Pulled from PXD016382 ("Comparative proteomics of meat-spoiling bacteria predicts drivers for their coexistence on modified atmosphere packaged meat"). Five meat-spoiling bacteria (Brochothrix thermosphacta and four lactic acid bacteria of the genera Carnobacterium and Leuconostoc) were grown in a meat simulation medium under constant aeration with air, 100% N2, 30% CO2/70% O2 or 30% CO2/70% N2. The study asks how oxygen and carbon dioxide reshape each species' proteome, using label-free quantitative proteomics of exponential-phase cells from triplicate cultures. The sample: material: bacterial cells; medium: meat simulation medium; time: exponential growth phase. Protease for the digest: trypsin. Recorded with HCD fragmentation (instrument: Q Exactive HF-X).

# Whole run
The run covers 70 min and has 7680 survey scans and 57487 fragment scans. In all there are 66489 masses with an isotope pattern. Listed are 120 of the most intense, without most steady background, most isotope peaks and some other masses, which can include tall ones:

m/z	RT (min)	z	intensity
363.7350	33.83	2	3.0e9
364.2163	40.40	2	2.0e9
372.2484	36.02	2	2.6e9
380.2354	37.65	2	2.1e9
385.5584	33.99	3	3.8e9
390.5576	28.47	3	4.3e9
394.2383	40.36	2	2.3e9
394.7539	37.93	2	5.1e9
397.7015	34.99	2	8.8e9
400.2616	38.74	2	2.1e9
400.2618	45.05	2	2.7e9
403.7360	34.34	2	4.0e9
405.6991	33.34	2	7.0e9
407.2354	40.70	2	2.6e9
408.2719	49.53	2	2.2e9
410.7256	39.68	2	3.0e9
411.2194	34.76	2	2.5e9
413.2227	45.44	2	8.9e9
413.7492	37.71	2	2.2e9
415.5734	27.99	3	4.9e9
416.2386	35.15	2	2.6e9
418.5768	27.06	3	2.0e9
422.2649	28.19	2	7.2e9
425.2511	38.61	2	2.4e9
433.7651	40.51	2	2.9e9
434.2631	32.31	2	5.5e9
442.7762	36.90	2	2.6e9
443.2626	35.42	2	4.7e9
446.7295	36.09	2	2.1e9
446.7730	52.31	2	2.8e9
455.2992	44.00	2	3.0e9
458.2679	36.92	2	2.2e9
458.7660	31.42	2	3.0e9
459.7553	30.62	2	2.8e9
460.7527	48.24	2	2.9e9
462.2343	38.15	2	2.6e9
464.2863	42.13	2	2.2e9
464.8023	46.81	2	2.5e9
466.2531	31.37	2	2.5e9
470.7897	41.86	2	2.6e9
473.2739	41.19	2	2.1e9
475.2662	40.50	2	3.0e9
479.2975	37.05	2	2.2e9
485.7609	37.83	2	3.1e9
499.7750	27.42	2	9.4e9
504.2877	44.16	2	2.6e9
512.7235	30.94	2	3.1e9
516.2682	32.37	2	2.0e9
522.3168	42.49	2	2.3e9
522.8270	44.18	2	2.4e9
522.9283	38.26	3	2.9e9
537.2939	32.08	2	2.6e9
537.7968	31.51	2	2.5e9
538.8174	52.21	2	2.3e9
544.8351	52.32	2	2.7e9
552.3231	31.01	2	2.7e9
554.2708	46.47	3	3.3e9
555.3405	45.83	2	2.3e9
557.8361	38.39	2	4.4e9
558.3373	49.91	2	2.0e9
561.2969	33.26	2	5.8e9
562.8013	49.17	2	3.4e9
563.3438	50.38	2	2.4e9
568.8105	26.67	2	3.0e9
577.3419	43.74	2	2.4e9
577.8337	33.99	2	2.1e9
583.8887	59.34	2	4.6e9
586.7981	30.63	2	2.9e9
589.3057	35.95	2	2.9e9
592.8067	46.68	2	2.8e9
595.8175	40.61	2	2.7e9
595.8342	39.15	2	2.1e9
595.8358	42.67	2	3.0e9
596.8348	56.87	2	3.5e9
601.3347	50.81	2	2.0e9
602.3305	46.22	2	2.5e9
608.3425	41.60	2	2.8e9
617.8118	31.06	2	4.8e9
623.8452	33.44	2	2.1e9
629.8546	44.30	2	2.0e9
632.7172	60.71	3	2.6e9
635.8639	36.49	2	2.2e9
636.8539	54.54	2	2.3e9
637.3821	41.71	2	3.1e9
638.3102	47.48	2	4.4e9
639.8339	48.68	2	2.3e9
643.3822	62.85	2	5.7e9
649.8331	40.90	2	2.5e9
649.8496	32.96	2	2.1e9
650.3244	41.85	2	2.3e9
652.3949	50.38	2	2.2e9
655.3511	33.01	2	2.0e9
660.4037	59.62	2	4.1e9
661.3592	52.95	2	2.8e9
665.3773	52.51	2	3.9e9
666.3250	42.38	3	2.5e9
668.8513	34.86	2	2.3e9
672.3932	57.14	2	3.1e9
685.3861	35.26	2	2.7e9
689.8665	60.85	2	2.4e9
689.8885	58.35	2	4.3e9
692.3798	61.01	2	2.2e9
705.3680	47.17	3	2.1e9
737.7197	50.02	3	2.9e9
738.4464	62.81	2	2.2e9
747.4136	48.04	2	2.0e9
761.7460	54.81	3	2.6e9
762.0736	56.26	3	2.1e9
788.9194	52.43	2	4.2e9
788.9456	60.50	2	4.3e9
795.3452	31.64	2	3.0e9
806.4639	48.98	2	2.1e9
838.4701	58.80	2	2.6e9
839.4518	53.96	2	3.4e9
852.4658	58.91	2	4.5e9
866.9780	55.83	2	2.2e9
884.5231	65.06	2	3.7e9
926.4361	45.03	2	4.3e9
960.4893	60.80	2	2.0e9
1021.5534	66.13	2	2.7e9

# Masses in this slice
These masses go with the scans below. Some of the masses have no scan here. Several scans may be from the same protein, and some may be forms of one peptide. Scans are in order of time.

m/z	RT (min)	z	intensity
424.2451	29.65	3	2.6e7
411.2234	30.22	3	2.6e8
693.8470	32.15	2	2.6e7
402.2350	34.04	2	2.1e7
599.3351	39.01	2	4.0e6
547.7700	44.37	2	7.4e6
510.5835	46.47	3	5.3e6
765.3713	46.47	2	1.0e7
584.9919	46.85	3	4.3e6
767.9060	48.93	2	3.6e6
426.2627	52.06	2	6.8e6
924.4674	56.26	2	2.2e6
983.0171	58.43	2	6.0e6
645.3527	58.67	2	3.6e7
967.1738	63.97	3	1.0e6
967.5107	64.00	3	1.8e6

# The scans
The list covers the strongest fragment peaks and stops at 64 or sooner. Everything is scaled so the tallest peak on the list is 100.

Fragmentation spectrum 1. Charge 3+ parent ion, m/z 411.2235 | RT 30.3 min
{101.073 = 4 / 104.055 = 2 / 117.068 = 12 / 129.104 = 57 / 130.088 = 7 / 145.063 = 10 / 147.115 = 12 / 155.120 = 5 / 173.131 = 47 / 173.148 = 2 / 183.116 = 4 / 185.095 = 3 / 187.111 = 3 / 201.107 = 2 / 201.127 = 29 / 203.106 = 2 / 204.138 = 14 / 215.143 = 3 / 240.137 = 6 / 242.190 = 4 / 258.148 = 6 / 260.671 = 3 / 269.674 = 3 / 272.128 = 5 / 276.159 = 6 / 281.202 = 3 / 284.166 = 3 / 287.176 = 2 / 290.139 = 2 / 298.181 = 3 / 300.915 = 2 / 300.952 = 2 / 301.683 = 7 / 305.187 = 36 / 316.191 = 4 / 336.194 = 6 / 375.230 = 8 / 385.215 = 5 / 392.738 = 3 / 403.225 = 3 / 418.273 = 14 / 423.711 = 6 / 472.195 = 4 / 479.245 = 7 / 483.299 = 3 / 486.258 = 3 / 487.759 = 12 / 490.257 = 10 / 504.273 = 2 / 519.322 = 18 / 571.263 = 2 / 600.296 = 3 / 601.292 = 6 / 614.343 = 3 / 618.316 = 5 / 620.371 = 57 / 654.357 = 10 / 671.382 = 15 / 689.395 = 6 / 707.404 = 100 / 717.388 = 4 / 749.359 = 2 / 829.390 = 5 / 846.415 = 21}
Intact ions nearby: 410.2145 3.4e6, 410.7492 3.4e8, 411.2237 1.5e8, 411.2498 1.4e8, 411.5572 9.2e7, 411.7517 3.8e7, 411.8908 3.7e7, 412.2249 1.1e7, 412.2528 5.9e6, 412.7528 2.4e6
Leading candidate: GKSLEFFFEK
Estimated probability: 0.45
Other possibilities: -
Interpreted peaks:
- y1, 147.115
- y2, 276.159
- y6, 846.415
- y6^2, 423.711
- b5^2, 258.148
- y1-18, 129.104
- y1-17, 130.088
- y6-17, 829.390

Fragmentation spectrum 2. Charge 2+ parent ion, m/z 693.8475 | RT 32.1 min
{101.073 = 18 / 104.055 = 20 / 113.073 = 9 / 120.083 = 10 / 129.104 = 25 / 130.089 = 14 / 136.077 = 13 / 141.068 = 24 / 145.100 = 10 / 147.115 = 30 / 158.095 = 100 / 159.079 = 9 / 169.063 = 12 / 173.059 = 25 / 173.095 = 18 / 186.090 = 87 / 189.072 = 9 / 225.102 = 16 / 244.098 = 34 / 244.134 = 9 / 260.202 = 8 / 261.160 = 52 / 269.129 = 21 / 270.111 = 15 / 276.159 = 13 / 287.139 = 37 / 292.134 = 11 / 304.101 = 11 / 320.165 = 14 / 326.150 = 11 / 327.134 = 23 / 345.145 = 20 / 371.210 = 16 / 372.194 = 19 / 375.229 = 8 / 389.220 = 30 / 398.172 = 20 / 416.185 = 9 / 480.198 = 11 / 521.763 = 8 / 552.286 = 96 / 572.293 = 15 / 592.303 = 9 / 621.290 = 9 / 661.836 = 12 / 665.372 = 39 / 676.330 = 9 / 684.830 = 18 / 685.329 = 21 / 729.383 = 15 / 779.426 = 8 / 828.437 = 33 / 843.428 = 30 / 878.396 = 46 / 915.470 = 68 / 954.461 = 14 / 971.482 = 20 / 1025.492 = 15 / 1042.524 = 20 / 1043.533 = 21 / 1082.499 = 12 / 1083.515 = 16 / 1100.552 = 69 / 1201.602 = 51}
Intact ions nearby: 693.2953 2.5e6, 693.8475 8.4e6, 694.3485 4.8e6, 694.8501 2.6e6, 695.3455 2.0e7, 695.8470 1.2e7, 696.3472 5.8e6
Leading candidate: NATGQSYIYQNK
Estimated probability: 0.99
Other possibilities: -
Interpreted peaks:
- y1, 147.115
- y2, 261.160
- y3, 389.220
- y4, 552.286
- y5, 665.372
- y6, 828.437
- y7, 915.470
- y8, 1043.533
- y9, 1100.552
- y10, 1201.602
- b2, 186.090
- b3, 287.139
- y1-18, 129.104
- y1-17, 130.089
- y2-17, 244.134
- y3-18, 371.210
- y3-17, 372.194
- y10-18^2, 592.303
- b2-17, 169.063
- b3-18, 269.129
- b3-17, 270.111
- b4-18, 326.150
- b4-17, 327.134
- a2, 158.095
- p-17^2, 685.329
- TG-18 internal, 141.068
- AT-28 internal, 145.100
- TG internal, 159.079
- AT internal, 173.095
- YQ internal, 292.134
- Q immonium, 101.073
- Y immonium, 136.077

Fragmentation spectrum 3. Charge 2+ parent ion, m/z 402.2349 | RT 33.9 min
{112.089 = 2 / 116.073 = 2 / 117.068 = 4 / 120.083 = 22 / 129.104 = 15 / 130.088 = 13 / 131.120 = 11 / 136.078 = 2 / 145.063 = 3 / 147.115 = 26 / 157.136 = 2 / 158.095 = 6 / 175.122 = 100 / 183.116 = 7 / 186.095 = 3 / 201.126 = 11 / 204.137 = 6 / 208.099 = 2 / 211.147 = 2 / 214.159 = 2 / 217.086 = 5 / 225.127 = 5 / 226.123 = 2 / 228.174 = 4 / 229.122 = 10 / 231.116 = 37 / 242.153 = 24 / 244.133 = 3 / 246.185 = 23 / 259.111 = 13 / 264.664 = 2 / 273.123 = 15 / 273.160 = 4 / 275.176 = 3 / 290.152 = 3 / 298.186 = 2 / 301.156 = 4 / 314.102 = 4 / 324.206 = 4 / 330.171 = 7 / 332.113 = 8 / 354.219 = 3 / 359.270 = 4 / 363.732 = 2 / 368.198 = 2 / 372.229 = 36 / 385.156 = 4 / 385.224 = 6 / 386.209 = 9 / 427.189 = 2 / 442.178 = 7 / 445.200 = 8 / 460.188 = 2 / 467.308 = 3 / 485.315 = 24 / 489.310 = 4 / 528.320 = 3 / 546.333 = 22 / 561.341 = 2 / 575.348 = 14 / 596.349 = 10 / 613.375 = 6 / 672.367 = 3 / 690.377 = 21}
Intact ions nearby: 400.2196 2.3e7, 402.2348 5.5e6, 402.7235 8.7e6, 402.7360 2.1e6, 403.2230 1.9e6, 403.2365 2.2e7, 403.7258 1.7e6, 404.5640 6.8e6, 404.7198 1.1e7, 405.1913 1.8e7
Leading candidate: LDSELVK
Estimated probability: 0.85
Other possibilities: -
Interpreted peaks:
- y1, 147.115
- y2, 246.185
- y3, 359.270
- y5, 575.348
- y6, 690.377
- b2, 229.122
- b4, 445.200
- y1-18, 129.104
- y1-17, 130.088
- y2-18, 228.174
- y6-18, 672.367
- b4-18, 427.189
- a2, 201.126
- DSE-18 internal, 314.102
- SEL internal, 330.171
- DSE internal, 332.113

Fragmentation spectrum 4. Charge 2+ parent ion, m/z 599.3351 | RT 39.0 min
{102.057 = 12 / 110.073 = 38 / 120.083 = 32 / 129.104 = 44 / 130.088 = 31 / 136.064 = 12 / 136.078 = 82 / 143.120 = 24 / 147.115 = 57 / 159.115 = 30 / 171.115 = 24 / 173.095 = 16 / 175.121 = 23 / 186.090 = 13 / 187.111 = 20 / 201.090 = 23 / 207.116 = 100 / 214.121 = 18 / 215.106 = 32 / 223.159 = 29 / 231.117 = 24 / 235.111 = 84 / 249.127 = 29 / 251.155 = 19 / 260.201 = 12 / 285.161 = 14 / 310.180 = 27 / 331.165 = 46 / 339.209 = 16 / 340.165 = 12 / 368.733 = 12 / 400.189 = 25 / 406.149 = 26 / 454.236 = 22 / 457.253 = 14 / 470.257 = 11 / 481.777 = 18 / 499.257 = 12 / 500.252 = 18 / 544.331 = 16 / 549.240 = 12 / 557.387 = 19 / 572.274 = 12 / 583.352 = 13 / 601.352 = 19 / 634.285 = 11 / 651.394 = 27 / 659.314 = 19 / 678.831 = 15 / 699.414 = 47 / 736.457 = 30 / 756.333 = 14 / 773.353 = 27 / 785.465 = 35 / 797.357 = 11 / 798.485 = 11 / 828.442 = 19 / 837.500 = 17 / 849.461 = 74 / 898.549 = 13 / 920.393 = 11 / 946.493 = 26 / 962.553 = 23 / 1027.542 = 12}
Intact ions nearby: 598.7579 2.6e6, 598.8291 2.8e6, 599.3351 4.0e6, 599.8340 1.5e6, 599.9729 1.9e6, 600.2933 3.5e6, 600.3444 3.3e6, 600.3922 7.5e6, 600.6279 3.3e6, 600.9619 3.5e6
Leading candidate: VDANVVPIQDK
Estimated probability: 0.90
Other possibilities: -
Interpreted peaks:
- y1, 147.115
- y6, 699.414
- y7, 798.485
- b2, 215.106
- b4, 400.189
- b5, 499.257
- y1-18, 129.104
- y1-17, 130.088
- a2, 187.111
Likely also present: EFM[Oxidation]NSDFYK (2+), giving y2 310.180, y3 457.253, y5 659.314, y6 773.353, y7 920.393

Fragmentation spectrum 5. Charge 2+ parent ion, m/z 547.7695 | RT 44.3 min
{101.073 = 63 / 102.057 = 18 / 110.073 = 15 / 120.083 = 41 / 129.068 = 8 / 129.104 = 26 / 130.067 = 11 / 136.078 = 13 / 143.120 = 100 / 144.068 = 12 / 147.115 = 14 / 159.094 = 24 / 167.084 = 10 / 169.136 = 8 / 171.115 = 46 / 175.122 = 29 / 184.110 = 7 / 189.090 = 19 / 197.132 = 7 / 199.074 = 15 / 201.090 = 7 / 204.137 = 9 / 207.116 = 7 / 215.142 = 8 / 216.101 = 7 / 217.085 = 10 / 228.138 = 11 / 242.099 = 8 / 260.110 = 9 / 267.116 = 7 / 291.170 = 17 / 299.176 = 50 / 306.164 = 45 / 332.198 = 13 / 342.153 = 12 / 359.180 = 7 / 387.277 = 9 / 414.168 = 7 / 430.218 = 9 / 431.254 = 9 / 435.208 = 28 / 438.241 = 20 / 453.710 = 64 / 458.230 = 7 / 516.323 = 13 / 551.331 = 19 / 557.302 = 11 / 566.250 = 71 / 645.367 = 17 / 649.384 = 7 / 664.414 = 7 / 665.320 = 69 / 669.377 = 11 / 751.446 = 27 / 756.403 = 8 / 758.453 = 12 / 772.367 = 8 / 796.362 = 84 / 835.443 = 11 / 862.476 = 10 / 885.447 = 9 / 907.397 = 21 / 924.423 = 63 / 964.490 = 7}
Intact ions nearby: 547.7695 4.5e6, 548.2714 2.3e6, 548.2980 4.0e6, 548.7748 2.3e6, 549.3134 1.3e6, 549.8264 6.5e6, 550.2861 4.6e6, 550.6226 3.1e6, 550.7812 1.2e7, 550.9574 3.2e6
Leading candidate: AVQMVMEMR
Estimated probability: 0.99
Other possibilities: -
Interpreted peaks:
- y1, 175.122
- y2, 306.164
- y3, 435.208
- y4, 566.250
- y5, 665.320
- y6, 796.362
- y7, 924.423
- b2, 171.115
- b3, 299.176
- b4, 430.218
- y7-17, 907.397
- y7-18^2, 453.710
- a2, 143.120
- VQ internal, 228.138
- QM internal, 260.110
- VQM internal, 359.180
- Q immonium, 101.073
- E immonium, 102.057
Likely also present: KAEEVQAEIEALGQK (3+), giving y1 147.115, y3 332.198, b4 458.230, y5 516.323, b5 557.302, y6 645.367, b7 756.403, y7 758.453, b8 885.447

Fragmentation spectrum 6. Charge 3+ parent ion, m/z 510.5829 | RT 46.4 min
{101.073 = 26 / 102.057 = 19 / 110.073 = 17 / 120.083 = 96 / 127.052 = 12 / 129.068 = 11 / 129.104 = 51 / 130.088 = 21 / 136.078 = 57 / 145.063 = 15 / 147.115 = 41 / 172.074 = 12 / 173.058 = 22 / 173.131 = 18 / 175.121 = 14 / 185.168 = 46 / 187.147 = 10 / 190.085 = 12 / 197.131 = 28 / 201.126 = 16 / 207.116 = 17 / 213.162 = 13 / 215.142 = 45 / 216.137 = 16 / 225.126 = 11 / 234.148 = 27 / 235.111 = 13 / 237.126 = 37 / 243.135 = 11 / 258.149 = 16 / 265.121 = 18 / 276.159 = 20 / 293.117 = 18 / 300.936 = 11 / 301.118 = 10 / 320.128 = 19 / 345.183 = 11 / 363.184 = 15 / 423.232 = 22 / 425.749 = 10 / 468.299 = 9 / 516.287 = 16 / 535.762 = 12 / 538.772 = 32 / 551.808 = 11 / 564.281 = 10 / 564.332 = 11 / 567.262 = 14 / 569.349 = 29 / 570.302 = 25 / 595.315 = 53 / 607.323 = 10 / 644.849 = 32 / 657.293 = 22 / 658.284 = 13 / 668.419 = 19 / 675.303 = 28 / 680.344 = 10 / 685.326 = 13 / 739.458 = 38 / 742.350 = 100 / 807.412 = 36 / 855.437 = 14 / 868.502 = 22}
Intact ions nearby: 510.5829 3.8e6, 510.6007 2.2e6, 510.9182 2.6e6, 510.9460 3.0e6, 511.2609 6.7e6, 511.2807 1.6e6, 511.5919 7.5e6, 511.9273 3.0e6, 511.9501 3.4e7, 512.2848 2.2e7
Leading candidate: SKEDQSLGDFFEK
Estimated probability: 0.99
Other possibilities: -
Interpreted peaks:
- y1, 147.115
- y2, 276.159
- y3, 423.232
- y4, 570.302
- y5, 685.326
- y6, 742.350
- y7, 855.437
- y9^2, 535.762
- b2, 216.137
- b3, 345.183
- b6, 675.303
- y1-18, 129.104
- y1-17, 130.088
- y2-18, 258.149
- b6-18, 657.293
- b6-17, 658.284
- GDF internal, 320.128
- Q immonium, 101.073
- E immonium, 102.057
- F immonium, 120.083
Likely also present: DGQEAYEAVTHALK (3+), giving b2 173.058, b3 301.118, y4 468.299, y5 569.349, y6 668.419, y7 739.458, y8 868.502

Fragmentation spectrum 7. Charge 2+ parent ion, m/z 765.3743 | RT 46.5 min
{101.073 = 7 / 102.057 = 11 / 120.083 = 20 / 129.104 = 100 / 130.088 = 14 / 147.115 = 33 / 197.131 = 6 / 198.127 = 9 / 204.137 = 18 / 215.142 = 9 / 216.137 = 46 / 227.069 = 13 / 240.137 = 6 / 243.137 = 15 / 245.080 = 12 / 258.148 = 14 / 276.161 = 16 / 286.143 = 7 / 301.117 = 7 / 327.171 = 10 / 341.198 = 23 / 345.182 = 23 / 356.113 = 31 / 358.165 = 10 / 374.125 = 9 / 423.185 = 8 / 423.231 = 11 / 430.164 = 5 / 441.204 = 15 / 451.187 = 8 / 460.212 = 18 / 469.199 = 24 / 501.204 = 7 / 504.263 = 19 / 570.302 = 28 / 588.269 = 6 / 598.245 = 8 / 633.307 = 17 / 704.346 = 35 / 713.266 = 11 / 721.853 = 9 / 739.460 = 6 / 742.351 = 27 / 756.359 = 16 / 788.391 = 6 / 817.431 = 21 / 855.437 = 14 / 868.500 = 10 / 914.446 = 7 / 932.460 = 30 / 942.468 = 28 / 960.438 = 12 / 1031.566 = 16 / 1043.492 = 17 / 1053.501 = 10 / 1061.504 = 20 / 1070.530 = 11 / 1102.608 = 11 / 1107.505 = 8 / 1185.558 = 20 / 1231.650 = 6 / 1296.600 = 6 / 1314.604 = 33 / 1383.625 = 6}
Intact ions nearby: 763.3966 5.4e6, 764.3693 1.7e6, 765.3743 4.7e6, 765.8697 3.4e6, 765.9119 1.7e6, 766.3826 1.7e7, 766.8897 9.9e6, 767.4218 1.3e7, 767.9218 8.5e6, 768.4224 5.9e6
Same neutral mass as scan 6, at another charge and at about the same time. The peaks in common include that scan's b2, b3, y1, y2, y3, y4, y6 and y7.
Leading candidate: SKEDQSLGDFFEK
Estimated probability: 0.99
Other possibilities: -
Interpreted peaks:
- y1, 147.115
- y2, 276.161
- y3, 423.231
- y4, 570.302
- y6, 742.351
- y7, 855.437
- y8, 942.468
- y9, 1070.530
- y10, 1185.558
- y11, 1314.604
- y12^2, 721.853
- b2, 216.137
- b3, 345.182
- b4, 460.212
- b5, 588.269
- b7, 788.391
- b9, 960.438
- b10, 1107.505
- b12, 1383.625
- y1-18, 129.104
- y1-17, 130.088
- y2-18, 258.148
- y9-17, 1053.501
- y11-18, 1296.600
- b2-18, 198.127
- b3-18, 327.171
- p-18^2, 756.359
- ED-18 internal, 227.069
- ED internal, 245.080
- LGD internal, 286.143
- Q immonium, 101.073
- E immonium, 102.057
- F immonium, 120.083

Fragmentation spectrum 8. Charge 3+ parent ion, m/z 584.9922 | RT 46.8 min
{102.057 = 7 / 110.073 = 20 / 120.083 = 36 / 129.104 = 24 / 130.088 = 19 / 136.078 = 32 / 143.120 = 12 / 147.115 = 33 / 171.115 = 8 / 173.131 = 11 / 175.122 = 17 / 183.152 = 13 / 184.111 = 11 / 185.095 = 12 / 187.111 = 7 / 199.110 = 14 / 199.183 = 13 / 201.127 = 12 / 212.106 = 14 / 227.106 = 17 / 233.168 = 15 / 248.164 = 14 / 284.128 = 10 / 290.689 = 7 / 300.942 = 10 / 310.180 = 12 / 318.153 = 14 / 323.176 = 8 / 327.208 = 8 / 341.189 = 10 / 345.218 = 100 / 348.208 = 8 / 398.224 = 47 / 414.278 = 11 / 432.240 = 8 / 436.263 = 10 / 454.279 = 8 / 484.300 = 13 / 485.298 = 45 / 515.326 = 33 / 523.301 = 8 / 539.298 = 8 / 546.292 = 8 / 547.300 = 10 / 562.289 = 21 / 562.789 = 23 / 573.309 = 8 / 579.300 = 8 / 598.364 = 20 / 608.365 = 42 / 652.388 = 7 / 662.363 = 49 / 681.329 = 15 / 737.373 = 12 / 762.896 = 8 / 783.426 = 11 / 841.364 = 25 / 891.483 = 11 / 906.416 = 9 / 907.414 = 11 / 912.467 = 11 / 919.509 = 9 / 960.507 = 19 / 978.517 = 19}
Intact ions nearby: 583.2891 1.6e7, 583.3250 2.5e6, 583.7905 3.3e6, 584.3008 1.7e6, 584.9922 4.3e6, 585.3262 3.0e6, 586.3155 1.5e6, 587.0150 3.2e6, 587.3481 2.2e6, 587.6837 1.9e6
Leading candidate: IFHPIPEGSIM[Oxidation]GIPTK
Estimated probability: 0.99
Other possibilities: -
Interpreted peaks:
- y1, 147.115
- y2, 248.164
- y3, 345.218
- y5, 515.326
- y6, 662.363
- y9, 919.509
- y11^2, 573.309
- y15^3, 547.300
- b3, 398.224
- b5, 608.365
- b8, 891.483
- b9, 978.517
- y1-18, 129.104
- y1-17, 130.088
- y3-18, 327.208
- y6-64, 598.364
- b9-18, 960.507
- a2, 233.168
- GI-28 internal, 143.120
- GI internal, 171.115
- SI-28 internal, 173.131
- PT internal, 199.110
- SI internal, 201.127
- PE internal, 227.106
- PEG internal, 284.128
- IM[Oxidation]G internal, 318.153
- HPI internal, 348.208
- E immonium, 102.057
- H immonium, 110.073
- F immonium, 120.083

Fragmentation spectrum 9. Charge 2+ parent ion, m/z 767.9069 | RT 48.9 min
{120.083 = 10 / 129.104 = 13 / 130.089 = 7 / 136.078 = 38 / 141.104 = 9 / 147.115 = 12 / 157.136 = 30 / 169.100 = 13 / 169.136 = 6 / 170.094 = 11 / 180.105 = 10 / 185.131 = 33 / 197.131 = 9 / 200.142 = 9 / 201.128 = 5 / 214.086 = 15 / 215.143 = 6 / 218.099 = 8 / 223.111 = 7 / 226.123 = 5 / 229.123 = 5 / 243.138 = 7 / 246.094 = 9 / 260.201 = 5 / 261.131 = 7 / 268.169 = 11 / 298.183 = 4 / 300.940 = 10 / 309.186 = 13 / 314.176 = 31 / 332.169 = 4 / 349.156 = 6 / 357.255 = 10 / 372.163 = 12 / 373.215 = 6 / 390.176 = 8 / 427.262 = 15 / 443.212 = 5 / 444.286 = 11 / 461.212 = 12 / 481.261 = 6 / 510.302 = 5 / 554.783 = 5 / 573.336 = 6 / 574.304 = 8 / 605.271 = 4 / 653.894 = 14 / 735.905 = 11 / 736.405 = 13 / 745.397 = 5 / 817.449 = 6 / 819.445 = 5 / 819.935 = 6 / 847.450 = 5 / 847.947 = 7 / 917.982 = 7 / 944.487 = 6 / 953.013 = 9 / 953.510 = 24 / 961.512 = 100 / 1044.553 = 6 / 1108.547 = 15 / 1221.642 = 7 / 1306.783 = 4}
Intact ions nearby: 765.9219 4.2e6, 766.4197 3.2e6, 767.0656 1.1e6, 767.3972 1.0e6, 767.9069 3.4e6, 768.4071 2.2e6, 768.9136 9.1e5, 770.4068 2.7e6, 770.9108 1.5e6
Leading candidate: ALELM[Oxidation]PQYESPLK
Estimated probability: 0.99
Other possibilities: -
Interpreted peaks:
- y1, 147.115
- y2, 260.201
- y3, 357.255
- y4, 444.286
- y5, 573.336
- y6, 736.405
- y8, 961.512
- y8^2, 481.261
- y9, 1108.547
- y9^2, 554.783
- y10, 1221.642
- b2, 185.131
- b3, 314.176
- b4, 427.262
- b5, 574.304
- y1-18, 129.104
- y1-17, 130.089
- y8-17, 944.487
- y9-64, 1044.553
- b5-64, 510.302
- a2, 157.136
- p-64^2, 735.905
- LE-28 internal, 215.143
- PQ internal, 226.123
- LE internal, 243.138
- LM[Oxidation] internal, 261.131
- SPL internal, 298.183
- ELM[Oxidation]-18 internal, 372.163
- ELM[Oxidation] internal, 390.176
- PQYES internal, 605.271
- Y immonium, 136.078

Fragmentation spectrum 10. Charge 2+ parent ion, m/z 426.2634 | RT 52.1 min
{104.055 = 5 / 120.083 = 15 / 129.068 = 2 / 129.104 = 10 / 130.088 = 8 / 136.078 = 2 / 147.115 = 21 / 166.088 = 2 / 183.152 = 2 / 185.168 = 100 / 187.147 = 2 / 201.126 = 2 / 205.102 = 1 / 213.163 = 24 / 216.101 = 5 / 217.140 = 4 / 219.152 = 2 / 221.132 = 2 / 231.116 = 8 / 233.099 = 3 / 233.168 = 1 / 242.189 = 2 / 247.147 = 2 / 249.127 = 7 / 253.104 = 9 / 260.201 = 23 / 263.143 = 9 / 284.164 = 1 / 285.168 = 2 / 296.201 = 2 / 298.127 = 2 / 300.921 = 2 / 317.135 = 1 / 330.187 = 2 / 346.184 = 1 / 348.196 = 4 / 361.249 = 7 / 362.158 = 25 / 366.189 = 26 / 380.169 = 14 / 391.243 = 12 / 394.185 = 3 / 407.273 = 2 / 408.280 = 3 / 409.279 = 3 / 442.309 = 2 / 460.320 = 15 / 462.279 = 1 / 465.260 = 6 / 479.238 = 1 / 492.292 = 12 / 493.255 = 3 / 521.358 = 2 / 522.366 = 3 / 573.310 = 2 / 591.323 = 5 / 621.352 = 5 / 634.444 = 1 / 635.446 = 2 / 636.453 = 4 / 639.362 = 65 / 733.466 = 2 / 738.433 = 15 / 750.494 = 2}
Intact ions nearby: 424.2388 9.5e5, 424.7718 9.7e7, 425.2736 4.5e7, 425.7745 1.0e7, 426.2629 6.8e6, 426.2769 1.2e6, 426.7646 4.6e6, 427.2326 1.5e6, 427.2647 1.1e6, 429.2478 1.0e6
Leading candidate: LVFTMIK
Estimated probability: 0.99
Other possibilities: -
Interpreted peaks:
- y1, 147.115
- y2, 260.201
- y3, 391.243
- y4, 492.292
- y5, 639.362
- y6, 738.433
- b2, 213.163
- y1-18, 129.104
- y1-17, 130.088
- y2-18, 242.189
- y5-18, 621.352
- a2, 185.168
- TM-28 internal, 205.102
- VF-28 internal, 219.152
- FT-28 internal, 221.132
- FT-18 internal, 231.116
- TM internal, 233.099
- VF internal, 247.147
- FT internal, 249.127
- VFT-18 internal, 330.187
- TMI internal, 346.184
- VFT internal, 348.196
- FTM-18 internal, 362.158
- FTM internal, 380.169
- VFTM internal, 479.238
- FTMI internal, 493.255
- M immonium, 104.055
- F immonium, 120.083

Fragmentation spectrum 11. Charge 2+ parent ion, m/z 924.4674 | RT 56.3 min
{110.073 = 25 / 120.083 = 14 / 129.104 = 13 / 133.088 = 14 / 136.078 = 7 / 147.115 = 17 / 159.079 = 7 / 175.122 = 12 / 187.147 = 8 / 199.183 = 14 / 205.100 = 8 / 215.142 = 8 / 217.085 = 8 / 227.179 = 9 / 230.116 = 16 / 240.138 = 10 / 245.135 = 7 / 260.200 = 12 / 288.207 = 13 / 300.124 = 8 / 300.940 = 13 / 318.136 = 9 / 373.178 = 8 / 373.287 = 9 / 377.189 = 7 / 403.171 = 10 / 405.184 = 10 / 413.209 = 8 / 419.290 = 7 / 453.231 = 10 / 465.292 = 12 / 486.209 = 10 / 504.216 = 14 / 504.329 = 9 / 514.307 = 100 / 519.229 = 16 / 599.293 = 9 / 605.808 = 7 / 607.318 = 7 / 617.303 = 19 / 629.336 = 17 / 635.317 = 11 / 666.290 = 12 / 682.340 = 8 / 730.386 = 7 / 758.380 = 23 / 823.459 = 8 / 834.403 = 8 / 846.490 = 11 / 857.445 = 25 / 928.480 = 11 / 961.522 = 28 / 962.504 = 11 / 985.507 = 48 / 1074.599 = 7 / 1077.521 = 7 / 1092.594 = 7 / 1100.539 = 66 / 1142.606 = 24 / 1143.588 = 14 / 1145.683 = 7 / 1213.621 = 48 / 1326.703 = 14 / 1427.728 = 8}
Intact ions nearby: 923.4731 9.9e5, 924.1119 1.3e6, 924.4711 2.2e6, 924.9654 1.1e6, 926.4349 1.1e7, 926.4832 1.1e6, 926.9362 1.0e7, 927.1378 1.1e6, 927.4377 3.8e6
Leading candidate: GFSETLLDGAVEDPELR
Estimated probability: 0.99
Other possibilities: -
Interpreted peaks:
- y1, 175.122
- y2, 288.207
- y4, 514.307
- y5, 629.336
- y6, 758.380
- y7, 857.445
- y8, 928.480
- y9, 985.507
- y10, 1100.539
- y11, 1213.621
- y11^2, 607.318
- y12, 1326.703
- b2, 205.100
- b6, 635.317
- b4-18, 403.171
- b5-18, 504.216
- b6-18, 617.303
- b7-18, 730.386
- TL-28 internal, 187.147
- LL-28 internal, 199.183
- TL internal, 215.142
- SE internal, 217.085
- LL internal, 227.179
- SET-18 internal, 300.124
- SET internal, 318.136
- F immonium, 120.083

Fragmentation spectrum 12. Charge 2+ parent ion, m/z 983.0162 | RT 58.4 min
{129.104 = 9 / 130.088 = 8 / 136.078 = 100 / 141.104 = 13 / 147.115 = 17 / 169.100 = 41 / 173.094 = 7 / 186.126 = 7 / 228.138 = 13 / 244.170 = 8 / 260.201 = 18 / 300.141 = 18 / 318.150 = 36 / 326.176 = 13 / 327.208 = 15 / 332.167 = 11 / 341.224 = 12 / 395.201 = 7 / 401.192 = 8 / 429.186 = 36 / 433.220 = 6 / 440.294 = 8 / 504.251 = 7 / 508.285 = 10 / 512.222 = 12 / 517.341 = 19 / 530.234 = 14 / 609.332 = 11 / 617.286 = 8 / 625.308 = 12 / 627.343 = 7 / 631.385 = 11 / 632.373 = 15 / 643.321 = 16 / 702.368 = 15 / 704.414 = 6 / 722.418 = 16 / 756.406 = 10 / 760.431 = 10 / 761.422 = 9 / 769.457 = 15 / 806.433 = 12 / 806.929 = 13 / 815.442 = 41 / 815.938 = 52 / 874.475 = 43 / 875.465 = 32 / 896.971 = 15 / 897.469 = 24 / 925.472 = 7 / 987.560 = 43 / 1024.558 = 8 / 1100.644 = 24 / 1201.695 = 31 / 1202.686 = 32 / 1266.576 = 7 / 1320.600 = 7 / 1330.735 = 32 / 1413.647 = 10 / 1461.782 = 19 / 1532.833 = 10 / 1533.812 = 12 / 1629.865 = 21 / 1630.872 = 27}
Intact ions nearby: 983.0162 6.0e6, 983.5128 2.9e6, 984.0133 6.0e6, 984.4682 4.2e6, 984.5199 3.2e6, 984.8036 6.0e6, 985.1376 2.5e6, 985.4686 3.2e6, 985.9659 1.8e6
Leading candidate: ATYPAMETLLNENGSILK
Estimated probability: 0.99
Other possibilities: -
Interpreted peaks:
- y1, 147.115
- y2, 260.201
- y5, 517.341
- y6, 631.385
- y7, 760.431
- y8, 874.475
- y9, 987.560
- y10, 1100.644
- y11, 1201.695
- y12, 1330.735
- y13, 1461.782
- y15, 1629.865
- y15^2, 815.442
- y16^2, 896.971
- b2, 173.094
- b5, 504.251
- y1-18, 129.104
- y1-17, 130.088
- y15-18^2, 806.433
- y15-17^2, 806.929
- b3-18, 318.150
- b6-18, 617.286
- PA-28 internal, 141.104
- PA internal, 169.100
- LN internal, 228.138
- PAM internal, 300.141
- YPA internal, 332.167
- LLN internal, 341.224
- PAME internal, 429.186
- PAMET internal, 530.234
- PAMETL internal, 643.321
- Y immonium, 136.078
- y15^2 isotope, 815.938
- y16^2 isotope, 897.469
- y15 isotope, 1630.872

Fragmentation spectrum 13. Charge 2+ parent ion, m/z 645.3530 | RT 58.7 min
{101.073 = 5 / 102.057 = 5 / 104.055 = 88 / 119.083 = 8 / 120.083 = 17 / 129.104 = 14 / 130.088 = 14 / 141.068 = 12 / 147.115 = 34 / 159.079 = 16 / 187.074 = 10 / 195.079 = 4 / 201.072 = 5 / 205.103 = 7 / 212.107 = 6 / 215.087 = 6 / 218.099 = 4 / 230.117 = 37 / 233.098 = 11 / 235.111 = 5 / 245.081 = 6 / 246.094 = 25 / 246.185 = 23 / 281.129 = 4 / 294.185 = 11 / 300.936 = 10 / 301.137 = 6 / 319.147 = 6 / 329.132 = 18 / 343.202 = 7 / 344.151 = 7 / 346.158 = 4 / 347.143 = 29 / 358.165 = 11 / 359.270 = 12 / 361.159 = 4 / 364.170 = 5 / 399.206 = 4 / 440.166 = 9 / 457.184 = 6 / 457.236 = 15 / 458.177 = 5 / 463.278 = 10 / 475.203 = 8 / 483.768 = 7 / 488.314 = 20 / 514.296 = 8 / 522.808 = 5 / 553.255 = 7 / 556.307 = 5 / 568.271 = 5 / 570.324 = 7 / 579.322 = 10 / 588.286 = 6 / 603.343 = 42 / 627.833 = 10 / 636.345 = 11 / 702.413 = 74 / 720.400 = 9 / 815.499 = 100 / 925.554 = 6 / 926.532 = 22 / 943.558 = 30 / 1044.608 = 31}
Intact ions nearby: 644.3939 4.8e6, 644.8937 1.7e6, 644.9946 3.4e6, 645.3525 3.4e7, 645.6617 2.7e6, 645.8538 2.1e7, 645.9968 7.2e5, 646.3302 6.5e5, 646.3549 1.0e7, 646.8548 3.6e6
Leading candidate: GGMTQLVDELVK
Estimated probability: 0.99
Other possibilities: -
Interpreted peaks:
- y1, 147.115
- y2, 246.185
- y3, 359.270
- y4, 488.314
- y5, 603.343
- y6, 702.413
- y7, 815.499
- y8, 943.558
- y9, 1044.608
- y9^2, 522.808
- b3, 246.094
- b4, 347.143
- b5, 475.203
- b6, 588.286
- y1-18, 129.104
- y1-17, 130.088
- y8-18, 925.554
- y8-17, 926.532
- y8-18^2, 463.278
- y9-17^2, 514.296
- y10-18^2, 579.322
- b4-18, 329.132
- b5-17, 458.177
- a3, 218.099
- a4, 319.147
- p-18^2, 636.345
- MT-28 internal, 205.103
- TQ-18 internal, 212.107
- MT-18 internal, 215.087
- TQ internal, 230.117
- MT internal, 233.098
- DE internal, 245.081
- TQL internal, 343.202
- VDE internal, 344.151
- DEL internal, 358.165
- MTQ internal, 361.159
- LVDE internal, 457.236
- Q immonium, 101.073
- E immonium, 102.057
- M immonium, 104.055

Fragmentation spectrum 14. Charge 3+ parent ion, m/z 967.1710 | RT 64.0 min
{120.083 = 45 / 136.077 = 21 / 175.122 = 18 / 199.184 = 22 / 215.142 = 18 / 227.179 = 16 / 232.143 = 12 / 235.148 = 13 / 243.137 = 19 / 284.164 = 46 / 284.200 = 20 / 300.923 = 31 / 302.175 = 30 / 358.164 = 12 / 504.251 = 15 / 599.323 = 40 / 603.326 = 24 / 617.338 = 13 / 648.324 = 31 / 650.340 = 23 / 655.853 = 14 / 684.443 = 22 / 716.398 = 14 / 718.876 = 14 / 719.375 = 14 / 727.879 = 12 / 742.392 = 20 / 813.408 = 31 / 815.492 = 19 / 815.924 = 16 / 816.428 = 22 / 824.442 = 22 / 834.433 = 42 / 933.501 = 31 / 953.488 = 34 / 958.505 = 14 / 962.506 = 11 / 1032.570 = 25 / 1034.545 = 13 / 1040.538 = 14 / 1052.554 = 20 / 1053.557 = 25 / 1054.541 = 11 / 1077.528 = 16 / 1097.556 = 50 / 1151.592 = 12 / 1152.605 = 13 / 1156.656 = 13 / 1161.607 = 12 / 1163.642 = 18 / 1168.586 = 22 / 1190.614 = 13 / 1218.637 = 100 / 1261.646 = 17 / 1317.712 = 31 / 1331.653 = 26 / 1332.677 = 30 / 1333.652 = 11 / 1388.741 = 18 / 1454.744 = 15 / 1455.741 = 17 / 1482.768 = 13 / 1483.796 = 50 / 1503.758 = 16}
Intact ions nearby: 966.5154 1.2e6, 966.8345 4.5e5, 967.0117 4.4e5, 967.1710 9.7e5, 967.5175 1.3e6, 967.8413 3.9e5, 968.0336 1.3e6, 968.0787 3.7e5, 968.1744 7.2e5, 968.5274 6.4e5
Leading candidate: EMVTHLIEPLFSGIYAGNLYQM[Oxidation]SLR selected as M+1
Estimated probability: 0.90
Other possibilities: -
Interpreted peaks:
- y1, 175.122
- y5, 650.340
- y6, 813.408
- y8, 1040.538
- y9, 1097.556
- y10, 1168.586
- y11, 1331.653
- b7, 824.442
- b8, 953.488
- b10, 1163.642
- b11^2, 655.853
- b13, 1454.744
- b13^2, 727.879
- y13-18^2, 742.392
- y22-17^2, 1261.646
- b13-18^2, 718.876
- b19-18^2, 1034.545
- F immonium, 120.083
- Y immonium, 136.077
- b13-18^2 isotope, 719.375
- b13 isotope, 1455.741

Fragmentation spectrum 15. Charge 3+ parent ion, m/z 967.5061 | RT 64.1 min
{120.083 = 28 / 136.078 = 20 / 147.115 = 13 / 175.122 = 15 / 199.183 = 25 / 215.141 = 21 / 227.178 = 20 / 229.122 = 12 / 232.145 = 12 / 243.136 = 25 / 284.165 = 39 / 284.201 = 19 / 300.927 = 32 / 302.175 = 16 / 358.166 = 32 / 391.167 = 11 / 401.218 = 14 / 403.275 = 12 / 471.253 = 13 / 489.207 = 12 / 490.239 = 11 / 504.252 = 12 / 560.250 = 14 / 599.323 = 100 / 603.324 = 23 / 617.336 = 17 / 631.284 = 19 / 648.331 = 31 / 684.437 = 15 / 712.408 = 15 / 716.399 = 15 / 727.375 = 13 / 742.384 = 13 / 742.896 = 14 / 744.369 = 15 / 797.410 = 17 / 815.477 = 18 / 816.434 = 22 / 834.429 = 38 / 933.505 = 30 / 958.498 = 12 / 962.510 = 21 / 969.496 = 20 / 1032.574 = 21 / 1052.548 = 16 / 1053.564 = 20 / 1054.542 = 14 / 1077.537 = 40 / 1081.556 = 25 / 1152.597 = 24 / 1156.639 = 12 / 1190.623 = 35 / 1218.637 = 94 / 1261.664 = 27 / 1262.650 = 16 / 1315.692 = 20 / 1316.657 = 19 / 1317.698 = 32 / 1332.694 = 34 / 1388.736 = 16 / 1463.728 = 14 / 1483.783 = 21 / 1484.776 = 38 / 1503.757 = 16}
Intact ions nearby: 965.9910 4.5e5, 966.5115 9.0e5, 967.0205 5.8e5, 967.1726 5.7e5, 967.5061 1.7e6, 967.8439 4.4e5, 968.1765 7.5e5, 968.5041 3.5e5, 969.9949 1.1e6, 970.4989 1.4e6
Leading candidate: no peptide assigned

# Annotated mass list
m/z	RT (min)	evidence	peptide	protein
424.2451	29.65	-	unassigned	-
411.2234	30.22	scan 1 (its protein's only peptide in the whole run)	GKSLEFFFEK (only a guess)	Abortive infection family protein (A0AAW9K0H9), if the peptide is right (rests on one peptide)
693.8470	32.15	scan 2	NATGQSYIYQNK	hemG
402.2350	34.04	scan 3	LDSELVK	hemG
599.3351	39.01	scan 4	VDANVVPIQDK	histidine kinase (A0A1D2LG12)
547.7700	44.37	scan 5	AVQMVMEMR	dltB
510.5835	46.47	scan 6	SKEDQSLGDFFEK	hemG
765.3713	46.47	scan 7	SKEDQSLGDFFEK	hemG
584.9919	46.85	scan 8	IFHPIPEGSIM[Oxidation]GIPTK	hemG
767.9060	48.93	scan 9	ALELM[Oxidation]PQYESPLK	hemG
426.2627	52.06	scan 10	LVFTMIK	dltB
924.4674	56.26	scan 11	GFSETLLDGAVEDPELR	histidine kinase (A0A1D2LG12)
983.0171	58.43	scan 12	ATYPAMETLLNENGSILK	hemG
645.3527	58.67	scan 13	GGMTQLVDELVK	hemG
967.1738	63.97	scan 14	EMVTHLIEPLFSGIYAGNLYQM[Oxidation]SLR selected as M+1	hemG
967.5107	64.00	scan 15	unassigned	-

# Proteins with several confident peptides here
- Scans 2, 3, 6, 7, 8, 9, 12, 13 and 14: 8 peptides of Coproporphyrinogen III oxidase (hemG, A0A1D2L3L6). These scans cover residues 75-109, 138-150, 155-197, 221-232 and 279-291 of its 451 residues.
- Scans 4 and 11: 2 peptides of histidine kinase (BTBSAS_70073, A0A1D2LG12). These scans cover residues 333-343 and 388-404 of its 595 residues.
- Scans 5 and 10: 2 peptides of Teichoic acid D-alanyltransferase (dltB, A0A1D2LER8). These scans cover residues 124-132 and 294-300 of its 394 residues.